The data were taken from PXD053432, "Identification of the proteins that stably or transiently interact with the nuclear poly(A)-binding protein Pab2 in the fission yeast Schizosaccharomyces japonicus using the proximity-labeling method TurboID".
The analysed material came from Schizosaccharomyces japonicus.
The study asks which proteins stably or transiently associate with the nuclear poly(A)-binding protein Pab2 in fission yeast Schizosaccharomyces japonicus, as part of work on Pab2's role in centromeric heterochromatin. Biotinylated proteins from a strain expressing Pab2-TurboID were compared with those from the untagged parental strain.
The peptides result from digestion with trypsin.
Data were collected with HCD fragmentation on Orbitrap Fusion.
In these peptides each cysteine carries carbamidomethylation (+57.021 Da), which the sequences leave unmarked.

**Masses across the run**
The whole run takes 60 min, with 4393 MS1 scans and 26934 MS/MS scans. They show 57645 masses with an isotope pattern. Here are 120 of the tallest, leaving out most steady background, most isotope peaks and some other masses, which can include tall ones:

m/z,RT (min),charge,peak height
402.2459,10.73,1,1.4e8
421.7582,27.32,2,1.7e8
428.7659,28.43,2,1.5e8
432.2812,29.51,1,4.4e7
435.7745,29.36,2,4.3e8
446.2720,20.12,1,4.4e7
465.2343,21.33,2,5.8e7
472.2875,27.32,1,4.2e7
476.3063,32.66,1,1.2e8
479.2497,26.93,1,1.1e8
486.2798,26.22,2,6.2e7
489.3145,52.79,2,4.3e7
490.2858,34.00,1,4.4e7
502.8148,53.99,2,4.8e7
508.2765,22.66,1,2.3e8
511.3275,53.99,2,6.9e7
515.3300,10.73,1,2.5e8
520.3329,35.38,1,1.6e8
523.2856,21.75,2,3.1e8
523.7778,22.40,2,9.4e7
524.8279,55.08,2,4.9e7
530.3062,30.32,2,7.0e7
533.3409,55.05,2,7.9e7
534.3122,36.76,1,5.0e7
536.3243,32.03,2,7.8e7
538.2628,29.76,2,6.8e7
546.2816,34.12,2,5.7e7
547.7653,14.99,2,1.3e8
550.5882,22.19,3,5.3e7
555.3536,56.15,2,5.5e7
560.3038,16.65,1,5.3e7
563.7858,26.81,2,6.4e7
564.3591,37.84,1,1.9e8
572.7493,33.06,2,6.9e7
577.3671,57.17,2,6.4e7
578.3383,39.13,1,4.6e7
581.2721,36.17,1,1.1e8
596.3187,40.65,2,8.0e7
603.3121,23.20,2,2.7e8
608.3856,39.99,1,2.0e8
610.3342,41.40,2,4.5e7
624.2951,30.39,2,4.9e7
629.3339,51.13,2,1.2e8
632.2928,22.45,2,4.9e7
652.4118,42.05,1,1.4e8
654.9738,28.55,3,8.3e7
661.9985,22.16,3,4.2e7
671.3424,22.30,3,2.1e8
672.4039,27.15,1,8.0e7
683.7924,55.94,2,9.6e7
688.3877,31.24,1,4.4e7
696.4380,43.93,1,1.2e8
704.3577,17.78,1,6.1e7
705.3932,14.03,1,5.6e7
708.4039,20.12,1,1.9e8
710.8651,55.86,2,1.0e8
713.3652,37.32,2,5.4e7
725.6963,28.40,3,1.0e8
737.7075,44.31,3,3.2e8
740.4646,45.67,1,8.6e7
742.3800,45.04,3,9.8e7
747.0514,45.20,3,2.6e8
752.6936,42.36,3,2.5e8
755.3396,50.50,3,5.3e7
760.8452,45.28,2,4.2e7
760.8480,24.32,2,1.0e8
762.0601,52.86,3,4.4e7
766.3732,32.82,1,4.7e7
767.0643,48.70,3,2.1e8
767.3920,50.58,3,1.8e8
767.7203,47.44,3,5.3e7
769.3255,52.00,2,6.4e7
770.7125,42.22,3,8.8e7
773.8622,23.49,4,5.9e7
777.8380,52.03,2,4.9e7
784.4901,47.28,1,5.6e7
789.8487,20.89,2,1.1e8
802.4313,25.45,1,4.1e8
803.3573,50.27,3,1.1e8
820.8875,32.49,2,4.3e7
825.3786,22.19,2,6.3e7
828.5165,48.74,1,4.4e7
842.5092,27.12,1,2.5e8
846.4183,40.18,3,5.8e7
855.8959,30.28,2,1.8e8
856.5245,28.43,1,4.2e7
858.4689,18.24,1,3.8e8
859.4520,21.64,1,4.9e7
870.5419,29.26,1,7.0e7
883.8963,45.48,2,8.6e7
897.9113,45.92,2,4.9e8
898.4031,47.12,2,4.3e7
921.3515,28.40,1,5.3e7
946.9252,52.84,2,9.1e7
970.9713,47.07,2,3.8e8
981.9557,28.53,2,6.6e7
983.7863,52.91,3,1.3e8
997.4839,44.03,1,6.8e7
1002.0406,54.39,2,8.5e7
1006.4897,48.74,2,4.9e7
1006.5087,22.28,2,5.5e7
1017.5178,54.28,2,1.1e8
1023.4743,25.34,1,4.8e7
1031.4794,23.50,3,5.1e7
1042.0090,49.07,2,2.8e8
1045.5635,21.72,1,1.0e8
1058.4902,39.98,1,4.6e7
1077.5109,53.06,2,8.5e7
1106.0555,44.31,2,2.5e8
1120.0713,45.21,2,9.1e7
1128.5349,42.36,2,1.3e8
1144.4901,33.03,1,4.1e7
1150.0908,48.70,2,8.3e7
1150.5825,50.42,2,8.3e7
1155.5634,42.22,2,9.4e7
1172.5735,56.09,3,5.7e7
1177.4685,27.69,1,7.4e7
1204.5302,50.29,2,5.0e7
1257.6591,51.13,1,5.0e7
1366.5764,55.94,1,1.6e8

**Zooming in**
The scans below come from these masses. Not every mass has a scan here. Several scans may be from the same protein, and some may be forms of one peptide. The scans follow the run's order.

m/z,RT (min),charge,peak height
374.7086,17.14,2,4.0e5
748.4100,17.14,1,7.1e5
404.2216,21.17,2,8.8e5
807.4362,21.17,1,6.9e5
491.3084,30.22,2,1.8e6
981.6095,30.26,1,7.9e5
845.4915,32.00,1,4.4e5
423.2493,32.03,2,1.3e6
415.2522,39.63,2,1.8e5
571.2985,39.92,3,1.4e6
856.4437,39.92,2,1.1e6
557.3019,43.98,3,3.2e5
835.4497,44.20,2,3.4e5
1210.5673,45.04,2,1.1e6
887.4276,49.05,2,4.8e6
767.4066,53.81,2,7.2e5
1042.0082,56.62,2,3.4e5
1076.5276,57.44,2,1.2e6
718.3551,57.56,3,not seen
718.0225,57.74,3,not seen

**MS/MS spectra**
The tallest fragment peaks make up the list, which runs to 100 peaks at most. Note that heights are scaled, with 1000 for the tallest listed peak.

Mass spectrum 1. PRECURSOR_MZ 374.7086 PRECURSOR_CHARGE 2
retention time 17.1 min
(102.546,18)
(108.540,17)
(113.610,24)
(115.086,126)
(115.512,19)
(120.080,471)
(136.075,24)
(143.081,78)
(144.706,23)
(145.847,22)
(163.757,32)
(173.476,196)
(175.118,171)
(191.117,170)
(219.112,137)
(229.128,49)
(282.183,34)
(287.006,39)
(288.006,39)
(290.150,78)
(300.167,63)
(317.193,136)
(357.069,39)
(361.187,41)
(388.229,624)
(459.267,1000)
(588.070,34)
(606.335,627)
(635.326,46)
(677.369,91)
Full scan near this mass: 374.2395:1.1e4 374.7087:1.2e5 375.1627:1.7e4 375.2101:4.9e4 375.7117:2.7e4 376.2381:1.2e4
Peptide: AAFAAAAR (prob. 99%)
What each peak is: 115.086 [a2+], 120.080 [imm(F)], 143.081 [b2+], 175.118 [y1+], 191.117 [int AF-CO], 219.112 [int AF], 229.128 [y2-NH3+], 290.150 [b3+], 300.167 [y3-NH3+], 317.193 [y3+], 361.187 [b4+], 388.229 [y4+], 459.267 [y5+], 606.335 [y6+], 677.369 [y7+]

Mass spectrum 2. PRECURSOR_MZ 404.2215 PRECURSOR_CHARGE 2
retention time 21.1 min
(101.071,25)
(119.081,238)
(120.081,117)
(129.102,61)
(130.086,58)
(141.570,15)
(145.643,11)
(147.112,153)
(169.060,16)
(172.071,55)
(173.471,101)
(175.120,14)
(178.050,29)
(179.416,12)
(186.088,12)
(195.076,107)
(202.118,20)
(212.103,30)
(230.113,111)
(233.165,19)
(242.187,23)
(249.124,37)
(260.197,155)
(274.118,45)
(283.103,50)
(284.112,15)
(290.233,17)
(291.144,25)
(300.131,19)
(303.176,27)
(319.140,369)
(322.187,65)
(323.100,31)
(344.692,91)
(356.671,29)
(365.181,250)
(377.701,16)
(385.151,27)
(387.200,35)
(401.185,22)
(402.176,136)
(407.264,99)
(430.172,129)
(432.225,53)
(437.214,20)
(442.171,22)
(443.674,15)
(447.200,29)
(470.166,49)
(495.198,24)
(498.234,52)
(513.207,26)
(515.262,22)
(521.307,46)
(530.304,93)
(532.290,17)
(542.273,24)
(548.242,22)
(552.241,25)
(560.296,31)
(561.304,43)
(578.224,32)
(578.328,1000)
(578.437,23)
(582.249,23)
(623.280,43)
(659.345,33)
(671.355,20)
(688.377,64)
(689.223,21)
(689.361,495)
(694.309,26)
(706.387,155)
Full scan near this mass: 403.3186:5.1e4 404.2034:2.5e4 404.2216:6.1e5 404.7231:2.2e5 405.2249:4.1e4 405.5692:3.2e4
Peptide: TQGNFLK (prob. 99%)
What each peak is: 101.071 [imm(Q)], 120.081 [imm(F)], 129.102 [y1-H2O+], 130.086 [y1-NH3+], 147.112 [y1+], 172.071 [int GN], 186.088 [int QG], 202.118 [a2+], 212.103 [b2-H2O+], 230.113 [b2+], 242.187 [y2-H2O+], 260.197 [y2+], 300.131 [int QGN], 319.140 [int GNF], 407.264 [y3+], 432.225 [int GNFL], 447.200 [int QGNF], 521.307 [y4+], 548.242 [b5+], 561.304 [y5-NH3+], 578.328 [y5+], 689.361 [y6-NH3+], 706.387 [y6+]

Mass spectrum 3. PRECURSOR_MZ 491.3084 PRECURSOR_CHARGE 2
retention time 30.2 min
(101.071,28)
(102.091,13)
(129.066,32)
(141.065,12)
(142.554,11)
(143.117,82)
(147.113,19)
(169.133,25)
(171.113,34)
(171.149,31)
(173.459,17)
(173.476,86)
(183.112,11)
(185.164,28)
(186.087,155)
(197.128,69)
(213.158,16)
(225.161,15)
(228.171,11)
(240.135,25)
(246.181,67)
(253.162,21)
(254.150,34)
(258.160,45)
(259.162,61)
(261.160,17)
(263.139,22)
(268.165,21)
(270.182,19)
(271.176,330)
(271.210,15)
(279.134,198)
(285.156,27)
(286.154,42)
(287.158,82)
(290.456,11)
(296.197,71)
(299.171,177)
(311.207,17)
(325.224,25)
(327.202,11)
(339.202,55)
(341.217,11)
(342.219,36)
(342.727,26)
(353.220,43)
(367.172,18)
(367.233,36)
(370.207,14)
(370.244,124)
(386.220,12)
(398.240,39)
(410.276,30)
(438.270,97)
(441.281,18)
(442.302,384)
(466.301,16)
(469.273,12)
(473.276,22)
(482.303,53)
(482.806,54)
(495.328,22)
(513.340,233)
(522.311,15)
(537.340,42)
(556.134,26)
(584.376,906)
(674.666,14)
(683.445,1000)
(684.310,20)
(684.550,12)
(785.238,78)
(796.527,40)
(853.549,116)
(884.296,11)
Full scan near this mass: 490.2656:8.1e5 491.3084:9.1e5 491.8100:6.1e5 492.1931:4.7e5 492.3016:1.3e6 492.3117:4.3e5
Peptide: GAGLVAAPVVK (prob. 99%)
What each peak is: 101.071 [a2+], 129.066 [b2+], 143.117 [int GL-CO], 147.113 [y1+], 169.133 [int PV-CO], 171.113 [int GL], 185.164 [int LV-CO], 186.087 [b3+], 197.128 [int PV], 213.158 [int LV], 228.171 [y2-H2O+], 240.135 [int AAP], 246.181 [y2+], 268.165 [int APV], 270.182 [int GLV], 271.176 [a4+], 296.197 [int PVV], 299.171 [b4+], 339.202 [int VAAP], 341.217 [int AGLV], 367.233 [int APVV], 370.244 [a5+], 398.240 [b5+], 441.281 [a6+], 442.302 [y4+], 469.273 [b6+], 482.303 [parent-H2O++], 482.806 [parent-H2O++ 13C], 513.340 [y5+], 584.376 [y6+], 683.445 [y7+], 796.527 [y8+], 853.549 [y9+]

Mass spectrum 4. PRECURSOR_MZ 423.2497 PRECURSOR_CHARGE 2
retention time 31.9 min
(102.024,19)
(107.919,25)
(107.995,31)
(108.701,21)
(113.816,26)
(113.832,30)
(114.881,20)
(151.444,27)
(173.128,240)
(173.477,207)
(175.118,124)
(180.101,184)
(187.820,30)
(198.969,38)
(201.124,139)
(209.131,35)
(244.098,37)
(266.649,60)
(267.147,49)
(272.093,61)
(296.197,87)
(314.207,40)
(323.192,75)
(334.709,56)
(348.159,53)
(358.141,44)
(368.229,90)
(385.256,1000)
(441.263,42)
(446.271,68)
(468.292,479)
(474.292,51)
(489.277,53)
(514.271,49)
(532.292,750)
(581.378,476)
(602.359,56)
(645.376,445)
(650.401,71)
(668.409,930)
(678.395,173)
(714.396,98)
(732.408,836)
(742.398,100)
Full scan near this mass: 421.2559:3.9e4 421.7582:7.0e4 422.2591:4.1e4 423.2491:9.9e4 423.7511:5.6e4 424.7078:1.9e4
Peptide: LSIM(+15.99)PIR (prob. 99%)
What each peak is: 173.128 [a2+], 175.118 [y1+], 201.124 [b2+], 266.649 [y4++], 296.197 [b3-H2O+], 314.207 [b3+], 323.192 [y5++], 348.159 [int SIM(+15.99)], 368.229 [y3-NH3+], 385.256 [y3+], 468.292 [y4-CH4SO+], 532.292 [y4+], 581.378 [y5-CH4SO+], 645.376 [y5+], 668.409 [y6-CH4SO+], 714.396 [y6-H2O+], 732.408 [y6+]

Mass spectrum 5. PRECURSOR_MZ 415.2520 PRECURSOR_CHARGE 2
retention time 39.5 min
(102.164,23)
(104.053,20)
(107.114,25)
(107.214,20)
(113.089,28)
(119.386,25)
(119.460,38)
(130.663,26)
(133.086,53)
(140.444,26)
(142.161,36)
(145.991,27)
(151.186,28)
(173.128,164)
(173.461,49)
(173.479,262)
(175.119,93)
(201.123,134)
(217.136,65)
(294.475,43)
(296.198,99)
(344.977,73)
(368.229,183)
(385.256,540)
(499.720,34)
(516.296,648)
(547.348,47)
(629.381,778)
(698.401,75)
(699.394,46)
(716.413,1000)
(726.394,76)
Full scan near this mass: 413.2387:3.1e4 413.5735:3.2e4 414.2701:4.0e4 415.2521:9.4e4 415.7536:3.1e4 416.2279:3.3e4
Relative to scan 4, the neutral mass is about 16.00 Da lighter. The peaks in common include that scan's b2+, y1+ and y3+. Moved by the same mass: scan 4's y4+ to 516.296, y5+ to 629.381, y6+ to 716.413.
Peptide: LSIMPIR (prob. 99%)
What each peak is: 104.053 [imm(M)], 173.128 [a2+], 175.119 [y1+], 201.123 [b2+], 296.198 [b3-H2O+], 368.229 [y3-NH3+], 385.256 [y3+], 516.296 [y4+], 629.381 [y5+], 698.401 [y6-H2O+], 716.413 [y6+]

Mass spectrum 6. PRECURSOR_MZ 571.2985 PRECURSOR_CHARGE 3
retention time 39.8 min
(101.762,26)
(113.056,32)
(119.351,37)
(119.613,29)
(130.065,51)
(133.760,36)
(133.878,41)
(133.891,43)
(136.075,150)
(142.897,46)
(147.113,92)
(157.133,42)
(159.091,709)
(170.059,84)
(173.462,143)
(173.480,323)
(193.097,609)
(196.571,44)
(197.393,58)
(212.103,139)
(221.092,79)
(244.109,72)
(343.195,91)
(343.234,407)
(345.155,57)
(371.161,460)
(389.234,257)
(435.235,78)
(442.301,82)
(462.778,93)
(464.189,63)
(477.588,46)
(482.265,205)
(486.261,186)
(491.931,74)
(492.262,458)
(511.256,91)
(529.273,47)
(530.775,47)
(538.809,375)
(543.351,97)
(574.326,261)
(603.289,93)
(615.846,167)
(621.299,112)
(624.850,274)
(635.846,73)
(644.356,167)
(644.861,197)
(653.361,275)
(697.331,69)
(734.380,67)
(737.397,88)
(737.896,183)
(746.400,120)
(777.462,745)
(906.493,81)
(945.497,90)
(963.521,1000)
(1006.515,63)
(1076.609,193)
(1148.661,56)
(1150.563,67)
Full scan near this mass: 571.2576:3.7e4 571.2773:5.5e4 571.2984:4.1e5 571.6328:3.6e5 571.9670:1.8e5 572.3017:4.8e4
Peptide: GYWGTALGEPHTVPVK (prob. 99%)
What each peak is: 136.075 [imm(Y)], 147.113 [y1+], 159.091 [imm(W)], 193.097 [a2+], 221.092 [b2+], 244.109 [int WG], 343.195 [int GTAL], 343.234 [y3+], 345.155 [int WGT], 389.234 [y7++], 435.235 [int PHTV], 442.301 [y4+], 464.189 [b4+], 482.265 [y9++], 538.809 [y10++], 543.351 [y5+], 574.326 [y11++], 615.846 [y12-H2O++], 624.850 [y12++], 644.356 [y13-H2O++], 644.861 [y13-H2O++ 13C], 653.361 [y13++], 737.397 [y14-H2O++], 746.400 [y14++], 777.462 [y7+], 963.521 [y9+], 1076.609 [y10+]

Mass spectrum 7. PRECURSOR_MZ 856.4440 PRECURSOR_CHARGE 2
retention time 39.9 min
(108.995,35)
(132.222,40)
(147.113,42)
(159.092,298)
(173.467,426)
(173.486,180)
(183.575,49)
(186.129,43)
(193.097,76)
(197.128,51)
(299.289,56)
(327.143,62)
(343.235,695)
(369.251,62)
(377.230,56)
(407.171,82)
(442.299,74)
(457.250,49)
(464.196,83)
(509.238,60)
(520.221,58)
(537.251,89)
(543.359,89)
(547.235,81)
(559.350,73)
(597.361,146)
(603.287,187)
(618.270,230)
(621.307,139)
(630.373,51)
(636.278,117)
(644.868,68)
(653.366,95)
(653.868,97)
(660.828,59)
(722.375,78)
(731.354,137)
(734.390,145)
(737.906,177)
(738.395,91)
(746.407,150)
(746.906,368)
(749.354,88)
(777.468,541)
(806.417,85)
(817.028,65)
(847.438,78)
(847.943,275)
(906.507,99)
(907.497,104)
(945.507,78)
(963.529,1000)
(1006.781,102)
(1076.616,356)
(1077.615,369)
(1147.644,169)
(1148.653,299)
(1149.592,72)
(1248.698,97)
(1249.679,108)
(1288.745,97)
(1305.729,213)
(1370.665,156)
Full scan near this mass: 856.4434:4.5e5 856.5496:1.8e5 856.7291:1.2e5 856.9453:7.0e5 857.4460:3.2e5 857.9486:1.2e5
Same neutral mass as scan 6, at another charge and at about the same time. Recurring here: scan 6's y3+, y4+, y5+, y7+, y9+, y10+, y13++ and y14++.
Peptide: GYWGTALGEPHTVPVK (prob. 99%)
What each peak is: 147.113 [y1+], 159.092 [imm(W)], 193.097 [a2+], 197.128 [int VP], 343.235 [y3+], 407.171 [b3+], 442.299 [y4+], 464.196 [b4+], 543.359 [y5+], 547.235 [b5-H2O+], 618.270 [b6-H2O+], 636.278 [b6+], 653.366 [y13++], 653.868 [y13++ 13C], 731.354 [b7-H2O+], 746.407 [y14++], 749.354 [b7+], 777.468 [y7+], 847.438 [parent-H2O++], 847.943 [parent-NH3++], 906.507 [y8+], 945.507 [y9-H2O+], 963.529 [y9+], 1076.616 [y10+], 1077.615 [y10+ 13C], 1147.644 [y11+], 1248.698 [y12+], 1305.729 [y13+]

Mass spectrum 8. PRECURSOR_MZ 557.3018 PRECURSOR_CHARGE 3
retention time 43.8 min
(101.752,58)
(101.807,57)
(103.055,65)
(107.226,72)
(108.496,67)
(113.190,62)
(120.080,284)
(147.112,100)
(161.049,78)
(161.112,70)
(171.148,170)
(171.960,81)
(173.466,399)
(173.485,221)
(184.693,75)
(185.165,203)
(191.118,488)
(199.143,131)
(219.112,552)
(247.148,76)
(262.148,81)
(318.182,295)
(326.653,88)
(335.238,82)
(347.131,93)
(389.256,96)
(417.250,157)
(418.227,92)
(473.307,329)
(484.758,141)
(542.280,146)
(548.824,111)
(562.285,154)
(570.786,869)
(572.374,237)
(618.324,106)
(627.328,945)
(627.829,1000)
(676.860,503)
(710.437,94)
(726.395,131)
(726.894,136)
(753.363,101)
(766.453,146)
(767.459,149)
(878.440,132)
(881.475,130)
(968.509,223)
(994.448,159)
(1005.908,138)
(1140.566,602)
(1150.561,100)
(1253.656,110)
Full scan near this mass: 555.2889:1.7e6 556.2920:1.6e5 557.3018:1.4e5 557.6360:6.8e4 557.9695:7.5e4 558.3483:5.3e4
Peptide: AFVVIGDSDGHVGLGVK (prob. 99%)
What each peak is: 120.080 [imm(F)], 147.112 [y1+], 171.148 [int VV-CO], 191.118 [a2+], 199.143 [int VV], 219.112 [b2+], 318.182 [b3+], 389.256 [a4+], 417.250 [b4+], 473.307 [y5+], 484.758 [y10++], 542.280 [y11++], 570.786 [y12++], 572.374 [y6+], 618.324 [y13-H2O++], 627.328 [y13++], 627.829 [y13++ 13C], 676.860 [y14++], 726.395 [y15++], 726.894 [y15++ 13C], 766.453 [y8+], 881.475 [y9+], 968.509 [y10+], 1140.566 [y12+], 1253.656 [y13+]

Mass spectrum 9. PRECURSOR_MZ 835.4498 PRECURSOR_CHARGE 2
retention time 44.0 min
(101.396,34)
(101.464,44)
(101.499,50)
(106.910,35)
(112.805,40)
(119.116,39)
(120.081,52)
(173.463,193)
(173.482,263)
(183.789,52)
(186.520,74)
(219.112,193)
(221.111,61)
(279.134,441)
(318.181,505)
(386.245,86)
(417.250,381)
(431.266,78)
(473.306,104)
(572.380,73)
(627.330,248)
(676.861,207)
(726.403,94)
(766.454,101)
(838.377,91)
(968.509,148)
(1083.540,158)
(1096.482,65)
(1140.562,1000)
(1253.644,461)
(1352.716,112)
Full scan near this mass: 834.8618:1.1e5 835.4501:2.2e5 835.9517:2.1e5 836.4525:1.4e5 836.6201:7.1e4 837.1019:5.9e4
The same neutral mass as scan 8, at another charge and at about the same time. Shared peaks include scan 8's y6+, y8+, y10+, y12+, y13+, y13++, y14++ and y15++.
Peptide: AFVVIGDSDGHVGLGVK (prob. 99%)
What each peak is: 120.081 [imm(F)], 219.112 [b2+], 318.181 [b3+], 417.250 [b4+], 473.306 [y5+], 572.380 [y6+], 627.330 [y13++], 676.861 [y14++], 726.403 [y15++], 766.454 [y8+], 968.509 [y10+], 1083.540 [y11+], 1140.562 [y12+], 1253.644 [y13+], 1352.716 [y14+]

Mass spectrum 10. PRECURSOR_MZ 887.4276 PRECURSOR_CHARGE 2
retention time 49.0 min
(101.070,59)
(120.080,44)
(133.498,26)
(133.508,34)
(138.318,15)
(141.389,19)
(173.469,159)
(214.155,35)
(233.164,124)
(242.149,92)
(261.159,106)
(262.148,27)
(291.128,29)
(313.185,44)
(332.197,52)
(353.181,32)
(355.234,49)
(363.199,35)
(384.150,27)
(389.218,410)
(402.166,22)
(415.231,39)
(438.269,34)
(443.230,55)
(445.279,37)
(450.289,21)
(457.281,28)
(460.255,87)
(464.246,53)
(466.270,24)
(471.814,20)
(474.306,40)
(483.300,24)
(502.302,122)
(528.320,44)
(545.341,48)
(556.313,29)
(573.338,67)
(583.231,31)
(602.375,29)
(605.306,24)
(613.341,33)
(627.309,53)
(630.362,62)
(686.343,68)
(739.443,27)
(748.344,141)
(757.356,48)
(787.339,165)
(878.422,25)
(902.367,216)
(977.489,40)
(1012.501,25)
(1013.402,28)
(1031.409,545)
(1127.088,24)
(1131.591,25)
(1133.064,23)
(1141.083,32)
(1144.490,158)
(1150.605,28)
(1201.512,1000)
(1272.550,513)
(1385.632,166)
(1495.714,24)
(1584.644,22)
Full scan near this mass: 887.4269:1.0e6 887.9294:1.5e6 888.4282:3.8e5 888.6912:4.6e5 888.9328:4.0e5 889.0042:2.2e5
Peptide: FLQLAGIEDCYTTSR (prob. 99%)
What each peak is: 101.070 [imm(Q)], 120.080 [imm(F)], 214.155 [int LQ-CO], 233.164 [a2+], 242.149 [int LQ], 261.159 [b2+], 262.148 [y2+], 313.185 [int QLA], 355.234 [int LQL], 363.199 [y3+], 389.218 [b3+], 464.246 [y4+], 474.306 [a4+], 502.302 [b4+], 545.341 [a5+], 556.313 [b5-NH3+], 573.338 [b5+], 627.309 [y5+], 630.362 [b6+], 748.344 [y13-H2O++], 757.356 [y13++], 787.339 [y6+], 878.422 [parent-H2O++], 902.367 [y7+], 1013.402 [y8-H2O+], 1031.409 [y8+], 1144.490 [y9+], 1201.512 [y10+], 1272.550 [y11+], 1385.632 [y12+]

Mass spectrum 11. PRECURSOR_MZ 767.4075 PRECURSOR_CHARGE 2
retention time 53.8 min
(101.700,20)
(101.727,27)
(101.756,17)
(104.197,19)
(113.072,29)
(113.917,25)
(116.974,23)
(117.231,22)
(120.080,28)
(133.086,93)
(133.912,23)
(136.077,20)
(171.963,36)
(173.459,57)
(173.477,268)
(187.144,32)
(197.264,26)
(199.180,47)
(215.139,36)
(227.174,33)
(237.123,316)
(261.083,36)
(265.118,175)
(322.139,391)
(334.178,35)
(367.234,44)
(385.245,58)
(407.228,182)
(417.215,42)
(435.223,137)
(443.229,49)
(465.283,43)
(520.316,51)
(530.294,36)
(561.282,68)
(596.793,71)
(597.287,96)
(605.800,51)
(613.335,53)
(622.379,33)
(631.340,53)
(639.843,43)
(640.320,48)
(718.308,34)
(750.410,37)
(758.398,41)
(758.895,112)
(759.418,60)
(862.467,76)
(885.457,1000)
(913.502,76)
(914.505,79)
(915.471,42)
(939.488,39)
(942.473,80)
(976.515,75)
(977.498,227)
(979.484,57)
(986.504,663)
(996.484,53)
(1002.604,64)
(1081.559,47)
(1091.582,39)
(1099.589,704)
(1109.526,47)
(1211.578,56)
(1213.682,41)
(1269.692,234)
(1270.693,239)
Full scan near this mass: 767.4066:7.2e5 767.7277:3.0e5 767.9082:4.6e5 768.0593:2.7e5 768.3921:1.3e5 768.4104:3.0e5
Peptide: TYGILTPNLWAER (prob. 99%)
What each peak is: 136.077 [imm(Y)], 187.144 [int LT-CO], 199.180 [int IL-CO], 215.139 [int LT], 227.174 [int IL], 237.123 [a2+], 265.118 [b2+], 322.139 [b3+], 334.178 [int YGI], 385.245 [int GILT], 407.228 [a4+], 417.215 [b4-H2O+], 435.223 [b4+], 443.229 [y7++], 530.294 [b5-H2O+], 561.282 [y4+], 631.340 [b6-H2O+], 758.398 [parent-H2O++], 758.895 [parent-NH3++], 885.457 [y7+], 986.504 [y8+], 1099.589 [y9+], 1269.692 [y11+], 1270.693 [y11+ 13C]

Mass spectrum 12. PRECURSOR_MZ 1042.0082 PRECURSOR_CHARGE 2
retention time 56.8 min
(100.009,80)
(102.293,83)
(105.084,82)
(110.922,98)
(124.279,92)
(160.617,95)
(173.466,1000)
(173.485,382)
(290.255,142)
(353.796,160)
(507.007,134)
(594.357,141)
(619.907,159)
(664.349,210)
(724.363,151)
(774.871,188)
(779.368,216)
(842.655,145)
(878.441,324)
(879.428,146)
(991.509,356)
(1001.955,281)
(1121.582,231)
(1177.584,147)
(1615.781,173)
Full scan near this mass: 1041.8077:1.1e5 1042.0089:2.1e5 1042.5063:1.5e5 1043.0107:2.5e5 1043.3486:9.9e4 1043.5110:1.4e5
Peptide: no confident match

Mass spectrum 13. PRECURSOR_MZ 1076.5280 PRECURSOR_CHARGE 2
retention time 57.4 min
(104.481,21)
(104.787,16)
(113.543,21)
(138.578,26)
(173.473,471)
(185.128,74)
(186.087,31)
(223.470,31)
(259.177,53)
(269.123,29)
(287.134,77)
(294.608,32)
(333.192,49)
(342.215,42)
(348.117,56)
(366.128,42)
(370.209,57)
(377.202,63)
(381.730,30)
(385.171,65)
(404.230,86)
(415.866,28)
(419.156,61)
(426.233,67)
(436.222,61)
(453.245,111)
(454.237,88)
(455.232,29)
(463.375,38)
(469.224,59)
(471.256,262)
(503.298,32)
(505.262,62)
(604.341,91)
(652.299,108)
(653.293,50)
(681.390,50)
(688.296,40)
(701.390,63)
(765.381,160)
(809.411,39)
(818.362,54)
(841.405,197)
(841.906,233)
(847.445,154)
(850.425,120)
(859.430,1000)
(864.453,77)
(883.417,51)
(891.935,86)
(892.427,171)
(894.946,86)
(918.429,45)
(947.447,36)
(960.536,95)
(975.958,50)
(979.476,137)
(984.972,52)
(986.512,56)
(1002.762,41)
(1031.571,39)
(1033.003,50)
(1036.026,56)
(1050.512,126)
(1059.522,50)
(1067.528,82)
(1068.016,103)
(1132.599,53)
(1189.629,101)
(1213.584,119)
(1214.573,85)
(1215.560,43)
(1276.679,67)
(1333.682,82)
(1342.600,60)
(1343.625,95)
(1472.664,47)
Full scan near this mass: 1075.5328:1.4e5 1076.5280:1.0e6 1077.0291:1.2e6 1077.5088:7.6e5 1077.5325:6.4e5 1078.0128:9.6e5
Peptide: ALGQTPIEEYADVLM(+15.99)QTEK (prob. 99%)
What each peak is: 185.128 [b2+], 269.123 [int GQT-H2O], 287.134 [int GQT], 342.215 [a4+], 370.209 [b4+], 377.202 [y3+], 453.245 [b5-H2O+], 471.256 [b5+], 505.262 [y4+], 652.299 [y5+], 681.390 [b7+], 765.381 [y6+], 841.405 [y14++], 841.906 [y14++ 13C], 864.453 [y7+], 883.417 [y15-NH3++], 891.935 [y15++], 947.447 [y16-NH3++], 975.958 [y17-NH3++], 979.476 [y8+], 986.512 [y9-CH4SO+], 1050.512 [y9+], 1067.528 [parent-H2O++], 1068.016 [parent-NH3++], 1213.584 [y10+]
Probable second peptide in the scan: YDSAPATDGSGTALGWTVAWK (2+, m/z 1077.51): 333.192 [y2+], 366.128 [b3+], 404.230 [y3+], 503.298 [y4+], 847.445 [y7+], 960.536 [y8+], 1031.571 [y9+], 1333.682 [y13+]

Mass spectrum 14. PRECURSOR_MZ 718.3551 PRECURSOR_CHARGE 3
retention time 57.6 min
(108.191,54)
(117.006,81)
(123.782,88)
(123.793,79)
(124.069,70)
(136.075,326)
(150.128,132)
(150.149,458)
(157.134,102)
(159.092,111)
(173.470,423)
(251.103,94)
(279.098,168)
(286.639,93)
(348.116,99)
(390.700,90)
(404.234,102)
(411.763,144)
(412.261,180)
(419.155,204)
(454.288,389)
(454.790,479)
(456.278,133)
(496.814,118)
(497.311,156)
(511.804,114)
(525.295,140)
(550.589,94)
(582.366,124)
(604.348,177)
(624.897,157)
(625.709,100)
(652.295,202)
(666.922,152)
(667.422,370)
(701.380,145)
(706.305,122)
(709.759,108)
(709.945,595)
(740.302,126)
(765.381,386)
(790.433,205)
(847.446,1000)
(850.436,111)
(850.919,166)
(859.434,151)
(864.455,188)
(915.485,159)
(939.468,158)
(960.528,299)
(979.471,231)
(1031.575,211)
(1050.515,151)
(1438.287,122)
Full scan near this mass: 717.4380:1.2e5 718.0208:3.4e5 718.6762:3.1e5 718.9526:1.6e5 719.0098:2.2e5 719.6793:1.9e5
Peptide: ALGQTPIEEYADVLM(+15.99)QTEK picked at isotope +1 (prob. 90%)
What each peak is: 136.075 [imm(Y)], 157.134 [a2+], 652.295 [y5+], 701.380 [y6-CH4SO+], 765.381 [y6+], 864.455 [y7+], 939.468 [b9+], 979.471 [y8+], 1050.515 [y9+]

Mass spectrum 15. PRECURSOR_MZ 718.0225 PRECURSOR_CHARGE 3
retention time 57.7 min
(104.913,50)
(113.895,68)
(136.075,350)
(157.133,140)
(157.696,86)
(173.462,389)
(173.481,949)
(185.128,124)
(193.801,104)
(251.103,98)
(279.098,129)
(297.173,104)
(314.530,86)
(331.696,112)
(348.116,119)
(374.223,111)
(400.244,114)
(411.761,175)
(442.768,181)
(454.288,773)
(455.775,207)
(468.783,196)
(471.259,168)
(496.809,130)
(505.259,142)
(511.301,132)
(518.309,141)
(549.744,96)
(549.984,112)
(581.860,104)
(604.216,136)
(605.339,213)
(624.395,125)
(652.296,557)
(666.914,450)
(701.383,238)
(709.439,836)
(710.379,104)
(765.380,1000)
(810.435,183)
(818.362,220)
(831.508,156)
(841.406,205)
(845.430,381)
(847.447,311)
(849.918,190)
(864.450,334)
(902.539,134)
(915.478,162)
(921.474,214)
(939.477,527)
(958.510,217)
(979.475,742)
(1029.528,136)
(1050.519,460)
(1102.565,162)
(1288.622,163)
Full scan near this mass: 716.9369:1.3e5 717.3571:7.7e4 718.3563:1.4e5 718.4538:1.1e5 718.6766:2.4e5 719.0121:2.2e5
Same neutral mass as scan 13, in a different charge state and at about the same time. Shared peaks include that scan's b5+, y4+, y5+, y6+, y7+, y8+, y9+ and y14++.
Peptide: ALGQTPIEEYADVLM(+15.99)QTEK (prob. 99%)
What each peak is: 136.075 [imm(Y)], 157.133 [a2+], 185.128 [b2+], 471.259 [b5+], 505.259 [y4+], 652.296 [y5+], 701.383 [y6-CH4SO+], 765.380 [y6+], 810.435 [b8+], 841.406 [y14++], 864.450 [y7+], 915.478 [y8-CH4SO+], 921.474 [b9-H2O+], 939.477 [b9+], 979.475 [y8+], 1050.519 [y9+], 1288.622 [b12+]

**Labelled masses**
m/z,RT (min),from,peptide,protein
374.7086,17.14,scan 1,AAFAAAAR,rps2
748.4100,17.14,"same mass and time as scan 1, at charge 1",AAFAAAAR,rps2
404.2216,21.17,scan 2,TQGNFLK,rps2
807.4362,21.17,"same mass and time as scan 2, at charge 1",TQGNFLK,rps2
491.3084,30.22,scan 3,GAGLVAAPVVK,rps2
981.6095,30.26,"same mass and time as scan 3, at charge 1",GAGLVAAPVVK,rps2
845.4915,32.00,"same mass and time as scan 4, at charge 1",LSIM(+15.99)PIR,rps2
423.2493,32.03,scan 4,LSIM(+15.99)PIR,rps2
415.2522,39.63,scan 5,LSIMPIR,rps2
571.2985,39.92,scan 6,GYWGTALGEPHTVPVK,rps2
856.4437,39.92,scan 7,GYWGTALGEPHTVPVK,rps2
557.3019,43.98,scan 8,AFVVIGDSDGHVGLGVK,rps2
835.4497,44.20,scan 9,AFVVIGDSDGHVGLGVK,rps2
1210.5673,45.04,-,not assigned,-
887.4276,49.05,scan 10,FLQLAGIEDCYTTSR,rps2
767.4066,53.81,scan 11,TYGILTPNLWAER,rps2
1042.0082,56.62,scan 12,not assigned,-
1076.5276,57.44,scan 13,ALGQTPIEEYADVLM(+15.99)QTEK,rps2
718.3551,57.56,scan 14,ALGQTPIEEYADVLM(+15.99)QTEK picked at isotope +1,rps2
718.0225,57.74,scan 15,ALGQTPIEEYADVLM(+15.99)QTEK,rps2

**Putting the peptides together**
- Scans 1, 2, 3, 4, 5, 6, 7, 8, 9, 10, 11, 13, 14 and 15: 9 peptides of Small ribosomal subunit protein uS5 (rps2, B6K6X5). These scans cover residues 95-111, 129-135, 137-152, 170-180, 182-196 and 201-247 of its 249 residues.